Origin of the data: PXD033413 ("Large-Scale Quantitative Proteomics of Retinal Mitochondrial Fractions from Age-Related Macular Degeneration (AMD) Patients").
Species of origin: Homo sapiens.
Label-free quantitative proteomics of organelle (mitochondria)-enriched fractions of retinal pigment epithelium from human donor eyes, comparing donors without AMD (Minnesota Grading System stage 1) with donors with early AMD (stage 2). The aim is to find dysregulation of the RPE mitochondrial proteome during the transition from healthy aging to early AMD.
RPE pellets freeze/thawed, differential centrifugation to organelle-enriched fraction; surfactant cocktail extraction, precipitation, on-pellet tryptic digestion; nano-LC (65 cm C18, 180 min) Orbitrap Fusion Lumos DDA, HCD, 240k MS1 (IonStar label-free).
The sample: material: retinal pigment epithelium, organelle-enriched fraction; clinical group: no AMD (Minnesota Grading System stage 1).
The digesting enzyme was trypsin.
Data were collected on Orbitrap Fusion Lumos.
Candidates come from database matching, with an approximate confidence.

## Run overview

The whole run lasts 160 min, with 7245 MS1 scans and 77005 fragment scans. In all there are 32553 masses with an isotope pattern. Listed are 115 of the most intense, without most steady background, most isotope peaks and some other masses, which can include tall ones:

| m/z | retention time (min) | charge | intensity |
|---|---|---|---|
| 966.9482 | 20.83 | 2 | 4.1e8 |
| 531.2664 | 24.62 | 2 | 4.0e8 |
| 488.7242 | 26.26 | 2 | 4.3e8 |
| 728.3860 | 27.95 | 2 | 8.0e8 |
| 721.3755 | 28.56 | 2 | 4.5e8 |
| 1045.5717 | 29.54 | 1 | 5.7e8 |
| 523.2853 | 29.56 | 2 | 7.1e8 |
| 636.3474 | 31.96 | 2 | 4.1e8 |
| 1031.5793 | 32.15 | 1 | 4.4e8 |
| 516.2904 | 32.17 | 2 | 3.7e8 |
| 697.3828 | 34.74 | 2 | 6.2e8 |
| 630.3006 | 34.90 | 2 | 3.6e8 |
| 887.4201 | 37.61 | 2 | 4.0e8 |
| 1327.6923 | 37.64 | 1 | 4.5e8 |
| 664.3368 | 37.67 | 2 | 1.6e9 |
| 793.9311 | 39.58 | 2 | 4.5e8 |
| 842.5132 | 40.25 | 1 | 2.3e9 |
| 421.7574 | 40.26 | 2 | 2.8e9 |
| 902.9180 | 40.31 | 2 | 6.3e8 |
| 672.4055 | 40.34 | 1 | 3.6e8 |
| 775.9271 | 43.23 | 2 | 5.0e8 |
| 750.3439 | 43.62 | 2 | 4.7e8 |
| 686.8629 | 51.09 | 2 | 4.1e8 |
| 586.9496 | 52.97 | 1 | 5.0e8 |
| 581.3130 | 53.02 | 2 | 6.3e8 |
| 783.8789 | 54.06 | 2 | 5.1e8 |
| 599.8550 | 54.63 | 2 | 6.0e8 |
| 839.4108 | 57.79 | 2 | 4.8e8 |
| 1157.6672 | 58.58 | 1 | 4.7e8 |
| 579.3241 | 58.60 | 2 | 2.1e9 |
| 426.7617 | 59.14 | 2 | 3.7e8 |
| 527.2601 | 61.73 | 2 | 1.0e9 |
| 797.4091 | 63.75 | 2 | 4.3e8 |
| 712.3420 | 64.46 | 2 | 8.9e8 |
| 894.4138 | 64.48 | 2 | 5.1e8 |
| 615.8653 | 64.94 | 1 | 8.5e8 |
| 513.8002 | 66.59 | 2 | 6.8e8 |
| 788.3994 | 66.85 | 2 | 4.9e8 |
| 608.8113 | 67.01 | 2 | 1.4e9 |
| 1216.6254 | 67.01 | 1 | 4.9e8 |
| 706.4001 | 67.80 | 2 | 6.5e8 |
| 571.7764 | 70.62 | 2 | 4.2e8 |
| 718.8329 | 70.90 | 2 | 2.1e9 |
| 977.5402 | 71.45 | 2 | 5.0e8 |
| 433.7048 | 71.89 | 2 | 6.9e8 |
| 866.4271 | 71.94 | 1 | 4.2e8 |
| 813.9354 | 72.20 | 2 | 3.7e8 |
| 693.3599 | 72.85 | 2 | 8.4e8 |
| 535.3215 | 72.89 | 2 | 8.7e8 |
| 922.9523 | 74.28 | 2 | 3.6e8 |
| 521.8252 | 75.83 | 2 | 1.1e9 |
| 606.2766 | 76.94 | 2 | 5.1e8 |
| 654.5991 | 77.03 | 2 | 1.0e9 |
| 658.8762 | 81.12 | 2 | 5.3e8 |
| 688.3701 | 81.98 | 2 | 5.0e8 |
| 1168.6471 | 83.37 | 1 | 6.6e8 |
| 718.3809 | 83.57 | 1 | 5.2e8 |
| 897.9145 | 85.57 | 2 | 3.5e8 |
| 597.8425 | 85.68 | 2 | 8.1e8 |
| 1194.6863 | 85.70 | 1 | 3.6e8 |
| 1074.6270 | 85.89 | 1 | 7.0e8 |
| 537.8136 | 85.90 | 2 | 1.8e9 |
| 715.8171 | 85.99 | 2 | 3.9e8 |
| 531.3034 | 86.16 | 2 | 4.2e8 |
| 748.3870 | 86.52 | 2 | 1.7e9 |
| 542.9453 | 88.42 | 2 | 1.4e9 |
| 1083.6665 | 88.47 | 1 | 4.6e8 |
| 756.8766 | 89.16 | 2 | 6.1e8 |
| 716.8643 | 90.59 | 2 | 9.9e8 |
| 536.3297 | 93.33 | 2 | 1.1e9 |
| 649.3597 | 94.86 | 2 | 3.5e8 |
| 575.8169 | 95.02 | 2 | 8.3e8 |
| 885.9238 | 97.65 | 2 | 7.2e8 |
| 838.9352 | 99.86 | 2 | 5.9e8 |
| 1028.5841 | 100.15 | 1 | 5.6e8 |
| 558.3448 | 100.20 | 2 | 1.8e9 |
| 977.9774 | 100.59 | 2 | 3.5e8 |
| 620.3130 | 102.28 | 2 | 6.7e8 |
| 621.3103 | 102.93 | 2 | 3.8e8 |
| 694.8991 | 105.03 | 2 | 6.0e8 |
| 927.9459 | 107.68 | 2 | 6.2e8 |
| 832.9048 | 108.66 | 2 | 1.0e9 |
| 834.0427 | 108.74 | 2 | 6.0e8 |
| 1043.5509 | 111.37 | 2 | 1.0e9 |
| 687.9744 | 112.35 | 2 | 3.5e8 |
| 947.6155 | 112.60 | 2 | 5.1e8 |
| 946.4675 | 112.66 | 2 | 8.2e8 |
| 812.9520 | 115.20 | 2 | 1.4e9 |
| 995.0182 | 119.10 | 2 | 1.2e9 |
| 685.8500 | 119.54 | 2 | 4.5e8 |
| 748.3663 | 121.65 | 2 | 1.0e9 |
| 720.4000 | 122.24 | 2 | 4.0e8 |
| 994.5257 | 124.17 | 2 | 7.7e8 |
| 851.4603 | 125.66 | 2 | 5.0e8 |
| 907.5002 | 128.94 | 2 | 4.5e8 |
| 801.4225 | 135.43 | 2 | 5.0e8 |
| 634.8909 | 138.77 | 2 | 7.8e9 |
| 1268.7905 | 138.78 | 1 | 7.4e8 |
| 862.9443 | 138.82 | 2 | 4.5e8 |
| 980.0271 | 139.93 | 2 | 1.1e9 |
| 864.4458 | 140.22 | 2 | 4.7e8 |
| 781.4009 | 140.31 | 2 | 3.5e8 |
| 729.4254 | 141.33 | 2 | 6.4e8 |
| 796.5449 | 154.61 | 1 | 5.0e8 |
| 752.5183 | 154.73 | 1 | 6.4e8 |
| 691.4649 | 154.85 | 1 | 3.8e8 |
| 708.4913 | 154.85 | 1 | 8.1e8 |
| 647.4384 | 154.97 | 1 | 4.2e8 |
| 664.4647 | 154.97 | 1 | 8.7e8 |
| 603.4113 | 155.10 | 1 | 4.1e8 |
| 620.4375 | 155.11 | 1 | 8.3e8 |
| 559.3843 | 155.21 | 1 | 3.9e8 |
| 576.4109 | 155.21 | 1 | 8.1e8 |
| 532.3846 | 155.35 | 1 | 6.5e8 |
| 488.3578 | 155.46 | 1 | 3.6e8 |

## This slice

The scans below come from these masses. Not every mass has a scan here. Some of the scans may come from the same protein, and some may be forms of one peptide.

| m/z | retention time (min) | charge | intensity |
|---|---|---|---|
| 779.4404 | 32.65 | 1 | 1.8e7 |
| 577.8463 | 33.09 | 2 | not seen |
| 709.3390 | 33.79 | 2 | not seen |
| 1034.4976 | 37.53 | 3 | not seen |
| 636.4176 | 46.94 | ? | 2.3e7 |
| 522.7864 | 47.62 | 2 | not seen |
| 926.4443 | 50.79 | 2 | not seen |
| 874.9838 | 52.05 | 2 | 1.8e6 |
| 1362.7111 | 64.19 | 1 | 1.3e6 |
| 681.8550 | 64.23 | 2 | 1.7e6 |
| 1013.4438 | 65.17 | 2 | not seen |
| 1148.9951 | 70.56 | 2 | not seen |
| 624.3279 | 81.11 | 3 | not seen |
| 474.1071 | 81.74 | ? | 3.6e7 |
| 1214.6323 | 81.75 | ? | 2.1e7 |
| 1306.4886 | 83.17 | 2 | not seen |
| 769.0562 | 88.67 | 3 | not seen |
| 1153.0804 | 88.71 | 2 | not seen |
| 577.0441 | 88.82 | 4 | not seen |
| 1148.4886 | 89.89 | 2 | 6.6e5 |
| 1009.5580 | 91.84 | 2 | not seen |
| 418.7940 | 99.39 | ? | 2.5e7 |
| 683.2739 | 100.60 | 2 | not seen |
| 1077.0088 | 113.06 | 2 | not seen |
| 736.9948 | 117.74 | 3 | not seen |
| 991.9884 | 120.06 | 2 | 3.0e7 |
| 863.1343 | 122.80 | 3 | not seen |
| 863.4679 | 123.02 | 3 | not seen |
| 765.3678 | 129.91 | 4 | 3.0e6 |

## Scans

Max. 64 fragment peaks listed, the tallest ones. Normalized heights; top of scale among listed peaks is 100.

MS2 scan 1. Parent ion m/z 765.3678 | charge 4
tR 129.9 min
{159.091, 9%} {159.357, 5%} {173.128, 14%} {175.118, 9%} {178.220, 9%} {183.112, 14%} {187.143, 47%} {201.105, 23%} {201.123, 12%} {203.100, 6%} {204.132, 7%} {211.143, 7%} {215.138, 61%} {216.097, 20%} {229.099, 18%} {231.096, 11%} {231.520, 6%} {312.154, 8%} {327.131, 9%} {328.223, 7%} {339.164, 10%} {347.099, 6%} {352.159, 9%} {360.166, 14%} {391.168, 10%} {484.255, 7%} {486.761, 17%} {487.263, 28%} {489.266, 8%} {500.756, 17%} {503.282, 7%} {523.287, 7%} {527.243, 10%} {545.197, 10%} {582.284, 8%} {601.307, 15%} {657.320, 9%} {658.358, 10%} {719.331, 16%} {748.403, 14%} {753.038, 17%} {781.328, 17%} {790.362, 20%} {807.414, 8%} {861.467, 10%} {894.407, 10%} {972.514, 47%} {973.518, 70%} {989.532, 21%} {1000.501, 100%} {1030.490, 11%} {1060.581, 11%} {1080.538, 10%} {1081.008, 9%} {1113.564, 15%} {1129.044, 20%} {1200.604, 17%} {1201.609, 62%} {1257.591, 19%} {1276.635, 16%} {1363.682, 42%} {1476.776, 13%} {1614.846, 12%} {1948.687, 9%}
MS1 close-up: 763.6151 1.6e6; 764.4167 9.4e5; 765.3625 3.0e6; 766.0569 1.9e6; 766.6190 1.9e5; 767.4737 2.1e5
Proposed peptide: VTESQWAPTC(+57.02)ADVHISYLPLAHMFER
Posterior probability: 90%
Peak annotations: y_1 = 175.118, y_5 = 719.331, y_5(2+) = 360.166, y_6 = 790.362, y_8 = 1000.501, y_8(2+) = 500.756, y_10 = 1276.635, y_11 = 1363.682, y_12 = 1476.776, y_13(2+) = 807.414, y_18(2+) = 1080.538, y_19(2+) = 1129.044, y_19(3+) = 753.038, y_21(2+) = 1257.591, b_2 = 201.123, b_2-H2O = 183.112, b_3-H2O = 312.154, b_5-H2O = 527.243, a_2 = 173.128, internal C(+57.02)AD = 347.099, internal DVH = 352.159, immonium W = 159.091
Likely co-fragmented peptide: TLLPMPGVMVGDIGK (2+), giving y_2 = 204.132, b_2 = 215.138, b_3 = 328.223, y_5 = 489.266, y_10 = 972.514, y_12 = 1200.604

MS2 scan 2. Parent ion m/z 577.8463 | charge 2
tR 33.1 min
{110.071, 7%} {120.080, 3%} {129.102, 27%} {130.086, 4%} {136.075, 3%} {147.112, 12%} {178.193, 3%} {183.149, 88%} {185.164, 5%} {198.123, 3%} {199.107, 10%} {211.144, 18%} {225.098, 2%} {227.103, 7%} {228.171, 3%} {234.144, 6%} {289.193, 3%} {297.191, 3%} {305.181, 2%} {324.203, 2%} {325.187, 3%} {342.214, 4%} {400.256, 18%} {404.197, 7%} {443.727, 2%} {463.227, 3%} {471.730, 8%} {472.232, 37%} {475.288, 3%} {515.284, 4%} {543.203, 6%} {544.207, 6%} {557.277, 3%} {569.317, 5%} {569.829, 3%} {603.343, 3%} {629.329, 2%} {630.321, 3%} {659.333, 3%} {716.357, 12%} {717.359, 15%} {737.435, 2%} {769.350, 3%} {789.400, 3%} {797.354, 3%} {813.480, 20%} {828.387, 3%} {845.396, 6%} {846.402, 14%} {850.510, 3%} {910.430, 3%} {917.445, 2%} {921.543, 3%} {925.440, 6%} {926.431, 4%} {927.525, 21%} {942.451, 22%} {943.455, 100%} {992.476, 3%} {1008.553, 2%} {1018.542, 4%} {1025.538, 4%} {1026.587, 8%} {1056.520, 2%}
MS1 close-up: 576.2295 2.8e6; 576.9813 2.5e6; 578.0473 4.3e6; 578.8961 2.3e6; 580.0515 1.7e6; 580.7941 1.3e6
Proposed peptide: KVNPIQGLASK
Posterior probability: 99%
Peak annotations: y_1 = 147.112, y_2 = 234.144, y_3 = 305.181, y_5 = 475.288, y_6 = 603.343, y_8 = 813.480, y_9 = 927.525, y_10 = 1026.587, b_2 = 228.171, b_3 = 342.214, b_7 = 737.435, b_8 = 850.510, b_9 = 921.543, y_1-H2O = 129.102, y_1-NH3 = 130.086, y_4-H2O = 400.256, b_2-NH3 = 211.144, b_3-H2O = 324.203, b_3-NH3 = 325.187

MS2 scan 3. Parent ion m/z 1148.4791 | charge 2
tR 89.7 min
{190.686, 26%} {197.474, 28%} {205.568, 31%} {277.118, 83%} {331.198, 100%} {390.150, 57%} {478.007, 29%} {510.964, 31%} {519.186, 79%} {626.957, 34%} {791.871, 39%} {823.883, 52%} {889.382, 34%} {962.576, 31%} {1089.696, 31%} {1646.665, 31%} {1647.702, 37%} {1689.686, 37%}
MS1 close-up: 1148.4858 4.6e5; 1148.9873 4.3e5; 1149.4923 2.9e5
Proposed peptide: C(+39.99)VFEMPNENDKLNDM(+15.99)EPSK
Posterior probability: 35%
Not ruled out: other, 65%
Peak annotations: y_3 = 331.198, y_14(2+) = 823.883, y_15(2+) = 889.382, b_3 = 390.150, b_4 = 519.186, b_14 = 1689.686, y_14-CH4SO(2+) = 791.871, internal FE = 277.118

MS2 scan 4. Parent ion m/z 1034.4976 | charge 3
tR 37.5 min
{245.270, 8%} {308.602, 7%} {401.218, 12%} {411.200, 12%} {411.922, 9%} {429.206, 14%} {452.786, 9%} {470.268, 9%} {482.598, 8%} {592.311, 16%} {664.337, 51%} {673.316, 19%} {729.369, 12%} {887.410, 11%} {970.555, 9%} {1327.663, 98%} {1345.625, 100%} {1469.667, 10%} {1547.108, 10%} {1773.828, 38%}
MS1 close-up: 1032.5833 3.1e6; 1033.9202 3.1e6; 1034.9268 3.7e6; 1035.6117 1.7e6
Proposed peptide: YLYPYEC(+57.02)EKRGLSNPNELQAAIDSNR selected as M+1
Posterior probability: 50%
Not ruled out: other, 50%
Peak annotations: y_12 = 1327.663, y_12(2+) = 664.337, b_14 = 1773.828, b_14(2+) = 887.410, y_8-NH3(2+) = 429.206

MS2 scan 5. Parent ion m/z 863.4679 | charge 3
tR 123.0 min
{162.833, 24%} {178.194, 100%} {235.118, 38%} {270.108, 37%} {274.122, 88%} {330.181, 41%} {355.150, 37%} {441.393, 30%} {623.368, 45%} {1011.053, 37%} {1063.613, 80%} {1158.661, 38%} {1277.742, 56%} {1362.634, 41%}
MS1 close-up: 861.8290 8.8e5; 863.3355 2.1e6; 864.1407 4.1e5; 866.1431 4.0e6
Proposed peptide: LC(+57.02)FLDKVEPHATIAEIKNLFTK selected as M+1
Posterior probability: 60%
Not ruled out: other, 40%
Peak annotations: y_9 = 1063.613, y_11 = 1277.742, b_2 = 274.122

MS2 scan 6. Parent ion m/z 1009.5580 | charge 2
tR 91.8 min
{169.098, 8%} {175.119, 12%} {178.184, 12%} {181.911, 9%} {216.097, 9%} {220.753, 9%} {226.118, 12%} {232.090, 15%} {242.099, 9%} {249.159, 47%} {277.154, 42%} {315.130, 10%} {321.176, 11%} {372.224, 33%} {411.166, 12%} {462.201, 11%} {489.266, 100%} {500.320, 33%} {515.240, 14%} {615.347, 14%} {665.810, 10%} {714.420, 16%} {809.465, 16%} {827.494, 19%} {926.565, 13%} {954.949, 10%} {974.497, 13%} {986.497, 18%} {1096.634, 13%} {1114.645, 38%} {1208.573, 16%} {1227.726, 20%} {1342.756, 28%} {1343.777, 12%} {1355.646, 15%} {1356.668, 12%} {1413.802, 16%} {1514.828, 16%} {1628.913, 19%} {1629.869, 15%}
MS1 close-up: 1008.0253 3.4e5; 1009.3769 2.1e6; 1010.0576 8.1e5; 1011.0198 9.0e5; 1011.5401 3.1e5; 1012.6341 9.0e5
Proposed peptide: YIINTADISTVIVDKPQK
Posterior probability: 99%
Peak annotations: y_3 = 372.224, y_4 = 500.320, y_5 = 615.347, y_6 = 714.420, y_7 = 827.494, y_8 = 926.565, y_10 = 1114.645, y_11 = 1227.726, y_12 = 1342.756, y_13 = 1413.802, y_14 = 1514.828, b_2 = 277.154, y_10-H2O = 1096.634, b_9-NH3 = 974.497, b_15-NH3 = 1629.869, a_2 = 249.159, internal NT = 216.097, internal PQ = 226.118

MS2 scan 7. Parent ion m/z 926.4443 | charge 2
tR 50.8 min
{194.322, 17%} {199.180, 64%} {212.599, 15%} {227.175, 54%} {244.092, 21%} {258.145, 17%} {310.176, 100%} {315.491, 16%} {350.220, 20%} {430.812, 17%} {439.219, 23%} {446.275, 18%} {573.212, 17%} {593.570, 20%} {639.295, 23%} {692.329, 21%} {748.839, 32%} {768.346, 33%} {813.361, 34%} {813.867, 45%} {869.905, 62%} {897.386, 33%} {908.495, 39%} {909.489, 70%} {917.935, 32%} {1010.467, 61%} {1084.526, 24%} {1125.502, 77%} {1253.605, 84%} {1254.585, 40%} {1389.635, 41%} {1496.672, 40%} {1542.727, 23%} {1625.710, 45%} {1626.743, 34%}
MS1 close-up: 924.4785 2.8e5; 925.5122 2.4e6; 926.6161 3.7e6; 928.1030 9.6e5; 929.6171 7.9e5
Proposed peptide: ILENEKDLEEAEEYK
Posterior probability: 99%
Peak annotations: y_2 = 310.176, y_3 = 439.219, y_5 = 639.295, y_6 = 768.346, y_7 = 897.386, y_8 = 1010.467, y_9 = 1125.502, y_10 = 1253.605, y_12 = 1496.672, y_12(2+) = 748.839, y_13 = 1625.710, y_13(2+) = 813.361, y_14(2+) = 869.905, b_2 = 227.175, b_13 = 1542.727, a_2 = 199.180, prec-NH3(2+) = 917.935, internal EN = 244.092, internal EK = 258.145, y_13(2+)+i = 813.867

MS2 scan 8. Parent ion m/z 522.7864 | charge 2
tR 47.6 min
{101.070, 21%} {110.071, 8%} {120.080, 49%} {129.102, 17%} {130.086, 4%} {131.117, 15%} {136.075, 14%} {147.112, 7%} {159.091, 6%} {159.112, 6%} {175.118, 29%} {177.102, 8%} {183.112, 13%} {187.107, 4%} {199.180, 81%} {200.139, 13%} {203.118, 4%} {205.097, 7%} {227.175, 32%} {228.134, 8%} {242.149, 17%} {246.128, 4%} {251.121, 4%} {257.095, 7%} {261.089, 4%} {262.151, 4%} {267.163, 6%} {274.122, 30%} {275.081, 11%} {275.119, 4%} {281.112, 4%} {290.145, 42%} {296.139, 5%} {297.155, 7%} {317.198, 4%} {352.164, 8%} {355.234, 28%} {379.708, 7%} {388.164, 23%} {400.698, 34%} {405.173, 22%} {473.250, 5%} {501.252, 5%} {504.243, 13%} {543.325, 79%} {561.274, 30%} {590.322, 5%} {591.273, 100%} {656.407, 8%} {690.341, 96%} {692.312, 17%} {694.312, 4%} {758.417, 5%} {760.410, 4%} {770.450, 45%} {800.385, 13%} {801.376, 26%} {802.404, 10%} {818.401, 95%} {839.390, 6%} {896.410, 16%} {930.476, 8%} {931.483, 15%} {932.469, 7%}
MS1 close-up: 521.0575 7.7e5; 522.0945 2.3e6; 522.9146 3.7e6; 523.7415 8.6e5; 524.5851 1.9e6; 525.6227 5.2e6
Proposed peptide: LLQVSVDDR
Posterior probability: 99%
Peak annotations: y_1 = 175.118, y_2 = 290.145, y_3 = 405.173, y_4 = 504.243, y_5 = 591.273, y_5(2+) = 296.139, y_6 = 690.341, y_7 = 818.401, y_8 = 931.483, b_2 = 227.175, b_3 = 355.234, y_7-H2O = 800.385, y_7-NH3 = 801.376, y_7-H2O(2+) = 400.698, a_2 = 199.180, internal VS-CO = 159.112, internal VS = 187.107, internal QV-CO = 200.139, internal QV = 228.134, internal LQ = 242.149, immonium Q = 101.070
Likely co-fragmented peptide: LC(+57.02)NIPLASR (2+), giving y_2 = 262.151, b_2 = 274.122, b_3 = 388.164, b_4 = 501.252, y_5 = 543.325, y_6 = 656.407, y_7 = 770.450, y_8 = 930.476

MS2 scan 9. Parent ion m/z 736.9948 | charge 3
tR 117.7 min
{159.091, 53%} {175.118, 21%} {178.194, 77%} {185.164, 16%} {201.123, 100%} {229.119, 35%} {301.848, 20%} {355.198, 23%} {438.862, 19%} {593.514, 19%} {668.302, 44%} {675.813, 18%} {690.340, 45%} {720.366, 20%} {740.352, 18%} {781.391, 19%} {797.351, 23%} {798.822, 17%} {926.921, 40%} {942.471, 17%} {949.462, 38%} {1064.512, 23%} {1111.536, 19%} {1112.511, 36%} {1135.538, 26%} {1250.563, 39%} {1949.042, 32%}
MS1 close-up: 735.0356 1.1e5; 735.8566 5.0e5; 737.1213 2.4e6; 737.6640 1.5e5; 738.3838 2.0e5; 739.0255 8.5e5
Proposed peptide: DLQGAMDDLDADMKEAESVR
Posterior probability: 90%
Peak annotations: y_1 = 175.118, y_6 = 690.340, y_8 = 949.462, y_9 = 1064.512, y_10 = 1135.538, y_11 = 1250.563, y_14(2+) = 797.351, y_17(2+) = 926.921, b_2 = 229.119, a_2 = 201.123

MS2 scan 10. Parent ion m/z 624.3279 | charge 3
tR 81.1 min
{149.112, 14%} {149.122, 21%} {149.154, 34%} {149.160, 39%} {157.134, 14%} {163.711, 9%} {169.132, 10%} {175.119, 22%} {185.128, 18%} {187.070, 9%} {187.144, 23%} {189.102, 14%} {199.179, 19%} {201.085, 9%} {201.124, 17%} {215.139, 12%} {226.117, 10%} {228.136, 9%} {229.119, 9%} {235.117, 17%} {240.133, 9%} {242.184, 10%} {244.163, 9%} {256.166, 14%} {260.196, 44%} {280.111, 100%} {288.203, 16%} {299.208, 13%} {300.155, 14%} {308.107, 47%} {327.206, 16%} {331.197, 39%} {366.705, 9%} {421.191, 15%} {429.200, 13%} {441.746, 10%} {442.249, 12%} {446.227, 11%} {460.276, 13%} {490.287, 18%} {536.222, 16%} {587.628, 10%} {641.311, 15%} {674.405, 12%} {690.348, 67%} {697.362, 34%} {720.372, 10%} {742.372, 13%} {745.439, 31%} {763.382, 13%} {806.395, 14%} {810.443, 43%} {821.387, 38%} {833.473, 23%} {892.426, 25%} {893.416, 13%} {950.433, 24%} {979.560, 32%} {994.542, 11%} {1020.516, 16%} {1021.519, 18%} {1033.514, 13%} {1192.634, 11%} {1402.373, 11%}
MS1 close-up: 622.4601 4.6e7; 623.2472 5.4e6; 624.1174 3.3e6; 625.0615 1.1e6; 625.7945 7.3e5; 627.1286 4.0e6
Proposed peptide: C(+57.02)FLDKVEPHATIAEIK
Posterior probability: 99%
Peak annotations: y_2 = 260.196, y_4 = 460.276, y_6 = 674.405, y_7 = 745.439, y_9 = 979.560, y_9(2+) = 490.287, b_2 = 308.107, b_3 = 421.191, b_4 = 536.222, b_6 = 763.382, b_7 = 892.426, b_14(2+) = 806.395, y_2-H2O = 242.184, b_11-NH3(2+) = 641.311, b_12-H2O(2+) = 697.362, a_2 = 280.111

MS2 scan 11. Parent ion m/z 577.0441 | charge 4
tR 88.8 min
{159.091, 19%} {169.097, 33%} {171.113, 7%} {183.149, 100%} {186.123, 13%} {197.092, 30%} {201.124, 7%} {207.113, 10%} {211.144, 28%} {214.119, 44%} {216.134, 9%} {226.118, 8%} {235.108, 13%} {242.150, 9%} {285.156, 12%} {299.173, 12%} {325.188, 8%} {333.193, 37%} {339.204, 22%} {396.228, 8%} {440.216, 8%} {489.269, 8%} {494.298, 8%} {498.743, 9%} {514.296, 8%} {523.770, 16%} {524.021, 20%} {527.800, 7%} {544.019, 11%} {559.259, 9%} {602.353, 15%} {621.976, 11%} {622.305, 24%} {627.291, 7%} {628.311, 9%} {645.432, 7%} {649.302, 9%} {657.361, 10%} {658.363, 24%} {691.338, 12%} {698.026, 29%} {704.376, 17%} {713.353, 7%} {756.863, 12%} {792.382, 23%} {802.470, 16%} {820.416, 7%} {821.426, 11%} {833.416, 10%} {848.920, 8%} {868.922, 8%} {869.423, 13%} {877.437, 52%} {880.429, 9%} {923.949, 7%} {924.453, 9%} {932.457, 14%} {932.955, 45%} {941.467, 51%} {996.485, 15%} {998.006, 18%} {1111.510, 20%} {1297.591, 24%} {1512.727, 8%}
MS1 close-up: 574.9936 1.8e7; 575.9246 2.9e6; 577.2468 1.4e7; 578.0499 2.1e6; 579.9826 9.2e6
Proposed peptide: VNPIQGLASKWDYEKNEWK
Posterior probability: 99%
Peak annotations: y_2 = 333.193, y_5 = 704.376, y_6 = 833.416, y_7 = 996.485, y_7(2+) = 498.743, y_8 = 1111.510, y_9 = 1297.591, y_9(2+) = 649.302, y_10(2+) = 713.353, y_11 = 1512.727, y_11(2+) = 756.863, y_12(2+) = 792.382, y_13(2+) = 848.920, y_14(2+) = 877.437, y_15(2+) = 941.467, y_16(2+) = 998.006, y_17(3+) = 698.026, y_17(4+) = 523.770, b_2 = 214.119, y_4-NH3 = 559.259, y_14-NH3(2+) = 868.922, y_15-H2O(2+) = 932.457, y_15-NH3(2+) = 932.955, b_2-NH3 = 197.092, a_2 = 186.123, internal GL = 171.113, internal PI-CO = 183.149, internal PI = 211.144, internal SK = 216.134, internal IQ = 242.150, internal IQG = 299.173, internal NPI = 325.188, internal PIQ = 339.204, internal PIQG = 396.228, immonium W = 159.091, y_17(4+)+i = 524.021, y_14-NH3(2+)+i = 869.423

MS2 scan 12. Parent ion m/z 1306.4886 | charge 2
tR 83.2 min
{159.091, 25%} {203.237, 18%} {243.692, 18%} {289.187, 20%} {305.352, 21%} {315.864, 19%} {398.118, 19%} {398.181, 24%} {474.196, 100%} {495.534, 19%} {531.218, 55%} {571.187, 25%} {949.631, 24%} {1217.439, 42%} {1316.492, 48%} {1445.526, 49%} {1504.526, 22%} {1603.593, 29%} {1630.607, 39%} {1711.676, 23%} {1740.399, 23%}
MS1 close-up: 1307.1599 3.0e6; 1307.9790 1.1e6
Proposed peptide: GC(+57.02)HESC(+57.02)LDEEVEGQGFC(+57.02)SGPGWD
Posterior probability: 90%
Peak annotations: y_4 = 474.196, y_5 = 531.218, b_5 = 571.187, b_11 = 1316.492, b_12 = 1445.526, b_14 = 1630.607, internal GPGW = 398.181, immonium W = 159.091

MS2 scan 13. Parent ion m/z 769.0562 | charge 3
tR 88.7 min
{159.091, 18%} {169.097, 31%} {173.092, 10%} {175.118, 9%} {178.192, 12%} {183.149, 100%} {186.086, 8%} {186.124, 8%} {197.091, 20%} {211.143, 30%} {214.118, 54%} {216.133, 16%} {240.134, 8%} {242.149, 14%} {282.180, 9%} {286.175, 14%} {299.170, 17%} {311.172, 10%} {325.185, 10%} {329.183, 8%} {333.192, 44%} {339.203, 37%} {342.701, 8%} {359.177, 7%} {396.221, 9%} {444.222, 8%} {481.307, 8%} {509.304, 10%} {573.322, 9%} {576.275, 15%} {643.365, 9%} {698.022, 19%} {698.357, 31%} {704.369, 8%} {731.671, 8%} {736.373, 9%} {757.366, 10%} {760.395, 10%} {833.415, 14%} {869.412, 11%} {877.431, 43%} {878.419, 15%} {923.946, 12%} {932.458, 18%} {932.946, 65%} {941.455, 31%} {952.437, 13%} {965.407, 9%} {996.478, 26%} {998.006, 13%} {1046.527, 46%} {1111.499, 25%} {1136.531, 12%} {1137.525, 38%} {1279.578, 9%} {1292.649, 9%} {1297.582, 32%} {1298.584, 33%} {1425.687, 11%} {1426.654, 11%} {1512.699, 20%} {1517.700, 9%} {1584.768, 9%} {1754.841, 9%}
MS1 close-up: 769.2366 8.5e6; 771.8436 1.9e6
The same neutral mass as scan 11, in a different charge state and at about the same time. Recurring here: that scan's y_7, y_8, y_9, y_11, y_14(2+), y_15(2+), y_16(2+) and y_17(3+).
Proposed peptide: VNPIQGLASKWDYEKNEWK
Posterior probability: 99%
Peak annotations: y_2 = 333.192, y_4 = 576.275, y_5 = 704.369, y_6 = 833.415, y_7 = 996.478, y_8 = 1111.499, y_9 = 1297.582, y_10 = 1425.687, y_11 = 1512.699, y_14(2+) = 877.431, y_15(2+) = 941.455, y_16(2+) = 998.006, y_17(2+) = 1046.527, y_17(3+) = 698.022, b_2 = 214.118, b_3 = 311.172, y_3-H2O = 444.222, y_9-H2O = 1279.578, y_15-H2O(2+) = 932.458, y_15-NH3(2+) = 932.946, b_2-NH3 = 197.091, b_12-NH3 = 1292.649, b_14-NH3 = 1584.768, a_2 = 186.124, internal PI-CO = 183.149, internal QG = 186.086, internal PI = 211.143, internal SK = 216.133, internal IQ = 242.149, internal IQG = 299.170, internal NPI = 325.185, internal GLAS = 329.183, internal PIQ = 339.203, internal PIQG = 396.221, internal PIQGL = 509.304, immonium W = 159.091, y_17(3+)+i = 698.357, y_9+i = 1298.584

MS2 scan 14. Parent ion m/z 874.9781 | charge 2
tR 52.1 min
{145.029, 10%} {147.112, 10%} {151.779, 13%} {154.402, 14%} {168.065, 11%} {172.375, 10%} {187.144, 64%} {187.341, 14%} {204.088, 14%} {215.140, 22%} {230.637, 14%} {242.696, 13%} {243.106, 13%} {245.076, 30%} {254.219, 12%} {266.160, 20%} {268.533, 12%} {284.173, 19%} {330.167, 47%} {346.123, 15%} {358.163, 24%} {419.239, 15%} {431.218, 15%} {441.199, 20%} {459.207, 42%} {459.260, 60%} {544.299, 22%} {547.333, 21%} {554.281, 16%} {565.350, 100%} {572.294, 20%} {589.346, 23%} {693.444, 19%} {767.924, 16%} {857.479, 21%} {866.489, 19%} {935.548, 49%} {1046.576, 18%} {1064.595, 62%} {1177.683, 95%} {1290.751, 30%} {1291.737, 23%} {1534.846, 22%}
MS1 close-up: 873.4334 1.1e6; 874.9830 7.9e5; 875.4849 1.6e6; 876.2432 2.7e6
Proposed peptide: TLDEILENQKPALHK
Posterior probability: 99%
Peak annotations: y_1 = 147.112, y_2 = 284.173, y_5 = 565.350, y_6 = 693.444, y_8 = 935.548, y_9 = 1064.595, y_10 = 1177.683, y_10(2+) = 589.346, y_11 = 1290.751, y_13 = 1534.846, y_13(2+) = 767.924, b_2 = 215.140, b_3 = 330.167, b_4 = 459.207, b_5 = 572.294, y_2-H2O = 266.160, y_9-H2O = 1046.576, b_4-H2O = 441.199, b_5-H2O = 554.281, a_2 = 187.144, a_4 = 431.218, a_5 = 544.299, internal DE = 245.076, internal LDE = 358.163, internal PALH = 419.239

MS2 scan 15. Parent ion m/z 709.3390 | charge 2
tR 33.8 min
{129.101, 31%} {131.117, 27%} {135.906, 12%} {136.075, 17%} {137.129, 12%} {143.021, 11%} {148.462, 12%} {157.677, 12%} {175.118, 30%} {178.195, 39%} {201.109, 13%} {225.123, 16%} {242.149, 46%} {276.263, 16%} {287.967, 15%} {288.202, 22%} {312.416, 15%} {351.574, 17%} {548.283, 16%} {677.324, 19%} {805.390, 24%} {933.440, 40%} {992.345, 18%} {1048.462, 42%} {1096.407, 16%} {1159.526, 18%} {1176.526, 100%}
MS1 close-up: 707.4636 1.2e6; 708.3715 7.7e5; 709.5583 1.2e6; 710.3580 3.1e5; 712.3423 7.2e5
Proposed peptide: LQQDQQEMELR
Posterior probability: 99%
Peak annotations: y_1 = 175.118, y_2 = 288.202, y_4 = 548.283, y_5 = 677.324, y_6 = 805.390, y_7 = 933.440, y_8 = 1048.462, y_9 = 1176.526, b_2 = 242.149, b_2-NH3 = 225.123

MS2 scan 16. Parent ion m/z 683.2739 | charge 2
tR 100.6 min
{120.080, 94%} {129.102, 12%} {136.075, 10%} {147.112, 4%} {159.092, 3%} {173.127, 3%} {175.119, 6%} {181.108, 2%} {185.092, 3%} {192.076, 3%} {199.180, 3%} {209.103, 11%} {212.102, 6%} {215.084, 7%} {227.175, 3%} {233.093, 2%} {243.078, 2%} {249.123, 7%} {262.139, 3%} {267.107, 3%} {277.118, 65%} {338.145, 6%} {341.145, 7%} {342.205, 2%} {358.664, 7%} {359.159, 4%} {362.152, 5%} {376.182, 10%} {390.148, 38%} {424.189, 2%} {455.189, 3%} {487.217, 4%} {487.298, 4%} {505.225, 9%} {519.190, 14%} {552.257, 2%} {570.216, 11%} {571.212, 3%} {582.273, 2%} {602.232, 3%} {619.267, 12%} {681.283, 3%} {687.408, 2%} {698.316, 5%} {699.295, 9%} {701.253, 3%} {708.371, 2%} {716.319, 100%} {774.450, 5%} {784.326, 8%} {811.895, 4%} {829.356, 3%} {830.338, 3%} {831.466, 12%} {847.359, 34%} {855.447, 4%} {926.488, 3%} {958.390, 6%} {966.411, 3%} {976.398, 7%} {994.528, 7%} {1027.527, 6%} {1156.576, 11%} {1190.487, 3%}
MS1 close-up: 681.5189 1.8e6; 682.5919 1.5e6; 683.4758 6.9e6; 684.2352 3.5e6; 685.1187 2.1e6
Proposed peptide: C(+39.99)VFEMPNENDK
Posterior probability: 75%
Not ruled out: other, 25%
Peak annotations: y_1 = 147.112, y_2 = 262.139, y_3 = 376.182, y_4 = 505.225, y_5 = 619.267, y_6 = 716.319, y_6(2+) = 358.664, y_7 = 847.359, y_8 = 976.398, b_2 = 243.078, b_3 = 390.148, b_4 = 519.190, y_1-H2O = 129.102, y_3-NH3 = 359.159, y_4-H2O = 487.217, y_6-H2O = 698.316, y_6-NH3 = 699.295, y_7-H2O = 829.356, y_7-NH3 = 830.338, y_8-H2O = 958.390, a_2 = 215.084, a_3 = 362.152, internal PN = 212.102, internal FE-CO = 249.123, internal FE = 277.118, internal PNE = 341.145, internal PNEN = 455.189, internal PNEND = 570.216, immonium F = 120.080

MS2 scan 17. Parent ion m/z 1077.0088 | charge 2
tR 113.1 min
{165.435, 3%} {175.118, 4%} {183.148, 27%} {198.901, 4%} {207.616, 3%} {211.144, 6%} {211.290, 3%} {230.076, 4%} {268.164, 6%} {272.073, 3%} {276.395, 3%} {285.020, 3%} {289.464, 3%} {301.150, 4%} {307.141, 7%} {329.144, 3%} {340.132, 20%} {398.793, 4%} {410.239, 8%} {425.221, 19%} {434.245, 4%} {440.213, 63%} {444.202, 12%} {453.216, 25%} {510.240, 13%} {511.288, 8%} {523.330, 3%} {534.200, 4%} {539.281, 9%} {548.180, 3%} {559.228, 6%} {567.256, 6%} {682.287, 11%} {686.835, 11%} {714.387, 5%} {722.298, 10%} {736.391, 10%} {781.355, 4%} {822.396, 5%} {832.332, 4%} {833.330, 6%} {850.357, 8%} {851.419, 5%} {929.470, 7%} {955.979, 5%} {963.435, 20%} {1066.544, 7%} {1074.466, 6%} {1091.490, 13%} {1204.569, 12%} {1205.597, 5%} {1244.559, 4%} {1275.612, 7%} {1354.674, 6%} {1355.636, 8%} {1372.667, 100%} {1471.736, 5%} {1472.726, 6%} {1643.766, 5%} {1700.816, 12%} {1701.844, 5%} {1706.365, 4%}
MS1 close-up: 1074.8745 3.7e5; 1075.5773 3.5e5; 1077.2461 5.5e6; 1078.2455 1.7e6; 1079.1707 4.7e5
Proposed peptide: (-17.03)-QMPIGGDVPALQLQYDHC(+57.02)K
Posterior probability: 99%
Peak annotations: y_2 = 307.141, y_3 = 444.202, y_4 = 559.228, y_5 = 722.298, y_6 = 850.357, y_7 = 963.435, y_8 = 1091.490, y_9 = 1204.569, y_10 = 1275.612, y_11 = 1372.667, y_11(2+) = 686.835, y_12 = 1471.736, y_14 = 1643.766, y_14(2+) = 822.396, y_15 = 1700.816, y_17(2+) = 955.979, b_3 = 340.132, b_4 = 453.216, b_5 = 510.240, b_6 = 567.256, b_7 = 682.287, b_8 = 781.355, y_6-H2O = 832.332, y_6-NH3 = 833.330, y_8-NH3 = 1074.466, y_11-H2O = 1354.674, y_11-NH3 = 1355.636, a_4 = 425.221, internal PI-CO = 183.148, internal PI = 211.144, internal GGD = 230.076, internal PIG = 268.164, internal GGDV = 329.144, internal PALQ = 410.239, internal PIGGD = 440.213, internal PIGGDV = 539.281

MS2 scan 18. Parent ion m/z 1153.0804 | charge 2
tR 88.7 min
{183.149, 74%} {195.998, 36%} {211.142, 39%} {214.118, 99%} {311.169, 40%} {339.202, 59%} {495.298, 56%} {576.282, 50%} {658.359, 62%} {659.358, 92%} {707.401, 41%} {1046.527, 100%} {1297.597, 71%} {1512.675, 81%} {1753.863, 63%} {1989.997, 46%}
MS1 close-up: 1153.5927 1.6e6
The same neutral mass as scan 13, at another charge and at about the same time. Recurring here: scan 13's b_2, b_3, y_4, y_9 and y_17(2+).
Proposed peptide: VNPIQGLASKWDYEKNEWK
Posterior probability: 90%
Peak annotations: y_4 = 576.282, y_9 = 1297.597, y_14 = 1753.863, y_17(2+) = 1046.527, b_2 = 214.118, b_3 = 311.169, internal PIQ = 339.202

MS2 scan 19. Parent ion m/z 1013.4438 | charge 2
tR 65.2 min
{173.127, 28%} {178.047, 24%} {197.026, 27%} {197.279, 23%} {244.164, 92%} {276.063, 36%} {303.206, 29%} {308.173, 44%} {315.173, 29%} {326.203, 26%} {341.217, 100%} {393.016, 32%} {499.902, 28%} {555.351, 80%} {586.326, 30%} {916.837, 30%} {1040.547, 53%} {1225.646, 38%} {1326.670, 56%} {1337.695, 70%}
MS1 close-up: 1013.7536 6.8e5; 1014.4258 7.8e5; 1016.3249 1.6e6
Proposed peptide: DC(+57.02)FNYNEDSPTQPTLPK
Posterior probability: 90%
Peak annotations: y_2 = 244.164, y_5 = 555.351, y_12 = 1326.670, b_2 = 276.063

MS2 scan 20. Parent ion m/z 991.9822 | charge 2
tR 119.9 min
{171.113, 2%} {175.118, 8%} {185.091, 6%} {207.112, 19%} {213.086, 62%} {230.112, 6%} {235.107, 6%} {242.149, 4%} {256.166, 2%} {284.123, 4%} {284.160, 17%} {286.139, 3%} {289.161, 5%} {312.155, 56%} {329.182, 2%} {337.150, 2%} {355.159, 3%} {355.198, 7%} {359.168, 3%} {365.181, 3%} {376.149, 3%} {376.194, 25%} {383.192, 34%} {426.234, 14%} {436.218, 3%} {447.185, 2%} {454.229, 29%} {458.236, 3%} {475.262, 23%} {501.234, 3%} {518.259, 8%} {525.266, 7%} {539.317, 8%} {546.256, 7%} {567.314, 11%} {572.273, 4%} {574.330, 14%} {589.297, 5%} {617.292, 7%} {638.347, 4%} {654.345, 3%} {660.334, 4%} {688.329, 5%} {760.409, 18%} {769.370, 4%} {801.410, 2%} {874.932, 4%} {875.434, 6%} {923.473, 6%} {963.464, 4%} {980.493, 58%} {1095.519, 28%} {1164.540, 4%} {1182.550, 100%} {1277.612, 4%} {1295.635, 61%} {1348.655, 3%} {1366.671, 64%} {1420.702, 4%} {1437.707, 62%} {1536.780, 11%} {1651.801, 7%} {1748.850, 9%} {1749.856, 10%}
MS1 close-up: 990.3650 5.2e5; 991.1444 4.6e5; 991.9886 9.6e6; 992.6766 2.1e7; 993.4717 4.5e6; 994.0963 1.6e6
Proposed peptide: AYPDVAALSDGYWVVSNR
Posterior probability: 99%
Peak annotations: y_1 = 175.118, y_2 = 289.161, y_3 = 376.194, y_4 = 475.262, y_5 = 574.330, y_6 = 760.409, y_7 = 923.473, y_8 = 980.493, y_9 = 1095.519, y_10 = 1182.550, y_11 = 1295.635, y_12 = 1366.671, y_13 = 1437.707, y_14 = 1536.780, y_15 = 1651.801, y_16 = 1748.850, y_16(2+) = 874.932, b_2 = 235.107, b_4 = 447.185, b_5 = 546.256, b_6 = 617.292, b_7 = 688.329, b_8 = 801.410, y_3-NH3 = 359.168, y_4-NH3 = 458.236, y_8-NH3 = 963.464, y_10-H2O = 1164.540, y_12-H2O = 1348.655, a_2 = 207.112, a_5 = 518.259, a_6 = 589.297, a_7 = 660.334, internal VA = 171.113, internal PD-CO = 185.091, internal PD = 213.086, internal VAA = 242.149, internal AAL = 256.166, internal DVA = 286.139, internal PDV = 312.155, internal YPD = 376.149, internal PDVA = 383.192, internal PDVAA = 454.229, internal PDVAAL = 567.314, y_16(2+)+i = 875.434, y_16+i = 1749.856

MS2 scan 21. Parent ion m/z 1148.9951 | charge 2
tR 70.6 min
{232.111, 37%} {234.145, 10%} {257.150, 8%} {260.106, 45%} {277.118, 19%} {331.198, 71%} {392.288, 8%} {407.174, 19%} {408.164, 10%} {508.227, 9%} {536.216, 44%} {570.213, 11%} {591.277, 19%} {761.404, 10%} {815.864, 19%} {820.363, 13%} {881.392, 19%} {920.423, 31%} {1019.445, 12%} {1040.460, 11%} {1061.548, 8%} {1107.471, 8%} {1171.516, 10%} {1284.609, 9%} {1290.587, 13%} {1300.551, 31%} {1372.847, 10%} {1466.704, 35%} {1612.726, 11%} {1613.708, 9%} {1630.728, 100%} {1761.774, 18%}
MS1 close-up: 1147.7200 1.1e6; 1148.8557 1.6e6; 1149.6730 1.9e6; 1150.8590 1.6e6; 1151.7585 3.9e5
Proposed peptide: C(+57.02)VFEMPNENDKLNDMEPSK
Posterior probability: 99%
Peak annotations: y_2 = 234.145, y_3 = 331.198, y_5 = 591.277, y_11 = 1290.587, y_14 = 1630.728, y_14(2+) = 815.864, y_15 = 1761.774, y_15(2+) = 881.392, y_17(2+) = 1019.445, b_2 = 260.106, b_3 = 407.174, b_4 = 536.216, y_14-H2O = 1612.726, y_14-NH3 = 1613.708, a_2 = 232.111, internal FE = 277.118, internal PNEND = 570.213

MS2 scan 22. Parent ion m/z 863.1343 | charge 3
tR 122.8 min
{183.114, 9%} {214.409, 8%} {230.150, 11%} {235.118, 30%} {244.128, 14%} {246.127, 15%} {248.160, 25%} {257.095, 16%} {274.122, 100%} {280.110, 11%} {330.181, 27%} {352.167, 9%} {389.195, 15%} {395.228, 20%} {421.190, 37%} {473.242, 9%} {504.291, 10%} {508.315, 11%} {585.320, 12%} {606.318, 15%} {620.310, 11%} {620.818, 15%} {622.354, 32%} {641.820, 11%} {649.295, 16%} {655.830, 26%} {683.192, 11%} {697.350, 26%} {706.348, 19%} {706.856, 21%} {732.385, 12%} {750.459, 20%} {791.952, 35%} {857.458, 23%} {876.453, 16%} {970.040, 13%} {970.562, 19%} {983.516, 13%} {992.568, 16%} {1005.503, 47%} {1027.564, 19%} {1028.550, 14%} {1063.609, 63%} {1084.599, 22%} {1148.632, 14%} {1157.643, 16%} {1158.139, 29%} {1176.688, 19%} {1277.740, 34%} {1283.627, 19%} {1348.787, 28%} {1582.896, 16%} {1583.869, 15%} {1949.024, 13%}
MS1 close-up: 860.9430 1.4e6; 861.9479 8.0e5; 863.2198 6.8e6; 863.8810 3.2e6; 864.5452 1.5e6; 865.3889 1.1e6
Proposed peptide: LC(+57.02)FLDKVEPHATIAEIKNLFTK
Posterior probability: 99%
Peak annotations: y_2 = 248.160, y_3 = 395.228, y_4 = 508.315, y_5 = 622.354, y_6 = 750.459, y_8 = 992.568, y_9 = 1063.609, y_10 = 1176.688, y_11 = 1277.740, y_12 = 1348.787, y_14 = 1582.896, y_14(2+) = 791.952, y_17(2+) = 970.040, y_18(2+) = 1027.564, y_20(2+) = 1157.643, b_2 = 274.122, b_3 = 421.190, b_5 = 649.295, b_6(2+) = 389.195, b_7 = 876.453, b_8 = 1005.503, b_10(2+) = 620.310, b_11(2+) = 655.830, b_12(2+) = 706.348, b_17(2+) = 983.516, y_2-H2O = 230.150, y_20-H2O(2+) = 1148.632, b_12-H2O(2+) = 697.350, b_17-NH3 = 1949.024, a_2 = 246.127, prec-NH3(3+) = 857.458, internal PH = 235.118, internal DK = 244.128, y_20(2+)+i = 1158.139

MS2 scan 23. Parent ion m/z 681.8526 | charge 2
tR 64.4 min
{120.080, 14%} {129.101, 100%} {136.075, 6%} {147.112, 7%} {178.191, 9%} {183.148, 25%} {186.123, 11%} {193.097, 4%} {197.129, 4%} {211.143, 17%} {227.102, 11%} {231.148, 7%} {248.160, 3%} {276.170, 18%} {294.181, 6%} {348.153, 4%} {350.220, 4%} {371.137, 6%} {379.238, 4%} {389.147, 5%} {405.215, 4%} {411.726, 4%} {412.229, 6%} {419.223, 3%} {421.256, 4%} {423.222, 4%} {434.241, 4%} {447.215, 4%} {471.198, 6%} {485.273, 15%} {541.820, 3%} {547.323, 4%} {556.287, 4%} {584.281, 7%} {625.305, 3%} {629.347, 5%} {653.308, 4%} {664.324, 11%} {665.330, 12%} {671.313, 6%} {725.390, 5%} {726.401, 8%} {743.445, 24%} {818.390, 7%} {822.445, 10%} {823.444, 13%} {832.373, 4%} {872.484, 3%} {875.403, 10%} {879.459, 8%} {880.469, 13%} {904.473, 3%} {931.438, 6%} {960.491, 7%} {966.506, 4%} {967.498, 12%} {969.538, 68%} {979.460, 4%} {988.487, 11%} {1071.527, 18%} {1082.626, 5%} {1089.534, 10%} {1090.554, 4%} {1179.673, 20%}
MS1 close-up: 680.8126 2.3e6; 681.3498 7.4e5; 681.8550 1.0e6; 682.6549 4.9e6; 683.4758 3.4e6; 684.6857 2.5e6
Proposed peptide: (-17.03)-QIATSGPPPEGGLR
Posterior probability: 90%
Peak annotations: y_7 = 725.390, y_8 = 822.445, y_8(2+) = 411.726, y_9 = 879.459, y_10 = 966.506, a_2 = 197.129

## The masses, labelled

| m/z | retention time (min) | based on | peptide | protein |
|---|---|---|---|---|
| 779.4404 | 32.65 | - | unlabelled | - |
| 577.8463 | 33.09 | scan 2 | KVNPIQGLASK | COX4I1 |
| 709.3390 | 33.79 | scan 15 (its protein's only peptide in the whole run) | LQQDQQEMELR | TBC1D31 (rests on one peptide) |
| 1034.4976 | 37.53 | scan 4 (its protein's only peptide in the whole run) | YLYPYEC(+57.02)EKRGLSNPNELQAAIDSNR selected as M+1 (only a guess) | ARID3A, if the peptide is right (rests on one peptide) |
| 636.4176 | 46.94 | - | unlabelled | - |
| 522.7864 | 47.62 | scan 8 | LLQVSVDDR | UTRN |
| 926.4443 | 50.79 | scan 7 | ILENEKDLEEAEEYK | TBCA |
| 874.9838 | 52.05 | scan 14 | TLDEILENQKPALHK | UTRN |
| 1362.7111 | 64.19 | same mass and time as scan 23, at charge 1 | (-17.03)-QIATSGPPPEGGLR | SVIP |
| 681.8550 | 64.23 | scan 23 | (-17.03)-QIATSGPPPEGGLR | SVIP |
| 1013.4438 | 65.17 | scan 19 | DC(+57.02)FNYNEDSPTQPTLPK | AKAP6 |
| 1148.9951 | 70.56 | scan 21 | C(+57.02)VFEMPNENDKLNDMEPSK | VAPA |
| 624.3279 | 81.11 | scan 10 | C(+57.02)FLDKVEPHATIAEIK | TECR |
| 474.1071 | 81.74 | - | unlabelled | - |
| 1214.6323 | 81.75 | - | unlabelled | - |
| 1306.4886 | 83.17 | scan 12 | GC(+57.02)HESC(+57.02)LDEEVEGQGFC(+57.02)SGPGWD | TPP1 |
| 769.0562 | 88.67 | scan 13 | VNPIQGLASKWDYEKNEWK | COX4I1 |
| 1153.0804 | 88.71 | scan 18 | VNPIQGLASKWDYEKNEWK | COX4I1 |
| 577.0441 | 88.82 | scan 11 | VNPIQGLASKWDYEKNEWK | COX4I1 |
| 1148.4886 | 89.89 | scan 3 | C(+39.99)VFEMPNENDKLNDM(+15.99)EPSK (only a guess) | VAPA, if the peptide is right |
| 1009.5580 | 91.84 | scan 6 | YIINTADISTVIVDKPQK | ACSL6 |
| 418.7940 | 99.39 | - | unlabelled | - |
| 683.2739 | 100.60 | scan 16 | C(+39.99)VFEMPNENDK (uncertain) | VAPA, if the peptide is right |
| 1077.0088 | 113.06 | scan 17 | (-17.03)-QMPIGGDVPALQLQYDHC(+57.02)K | UTRN |
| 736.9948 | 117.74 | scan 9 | DLQGAMDDLDADMKEAESVR | UTRN |
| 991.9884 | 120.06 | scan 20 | AYPDVAALSDGYWVVSNR | TPP1 |
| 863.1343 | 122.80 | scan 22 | LC(+57.02)FLDKVEPHATIAEIKNLFTK | TECR |
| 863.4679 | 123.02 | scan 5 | LC(+57.02)FLDKVEPHATIAEIKNLFTK selected as M+1 (uncertain) | TECR, if the peptide is right |
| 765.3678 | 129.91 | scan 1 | VTESQWAPTC(+57.02)ADVHISYLPLAHMFER | a variant or close relative of ACSL6 |

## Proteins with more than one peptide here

- Scans 1 and 6: 2 peptides of Long-chain-fatty-acid--CoA ligase 6 (ACSL6, Q9UKU0) or of its close relatives.
- Scans 2, 11, 13 and 18: 2 peptides of Cytochrome c oxidase subunit 4 isoform 1, mitochondrial (COX4I1, P13073). These scans cover residues 149-168 of its 169 residues.
- Scans 8, 9, 14 and 17: 4 peptides of Utrophin (UTRN, P46939). These scans cover residues 952-966, 2585-2603, 2695-2714 and 2783-2791 of its 3433 residues.
- Scans 10 and 22: 2 peptides of Very-long-chain enoyl-CoA reductase (TECR, Q9NZ01). These scans cover residues 17-38 of its 308 residues. Scan 5 may belong here too.
- Scans 12 and 20: 2 peptides of Tripeptidyl-peptidase 1 (TPP1, O14773). These scans cover residues 448-465 and 521-543 of its 563 residues.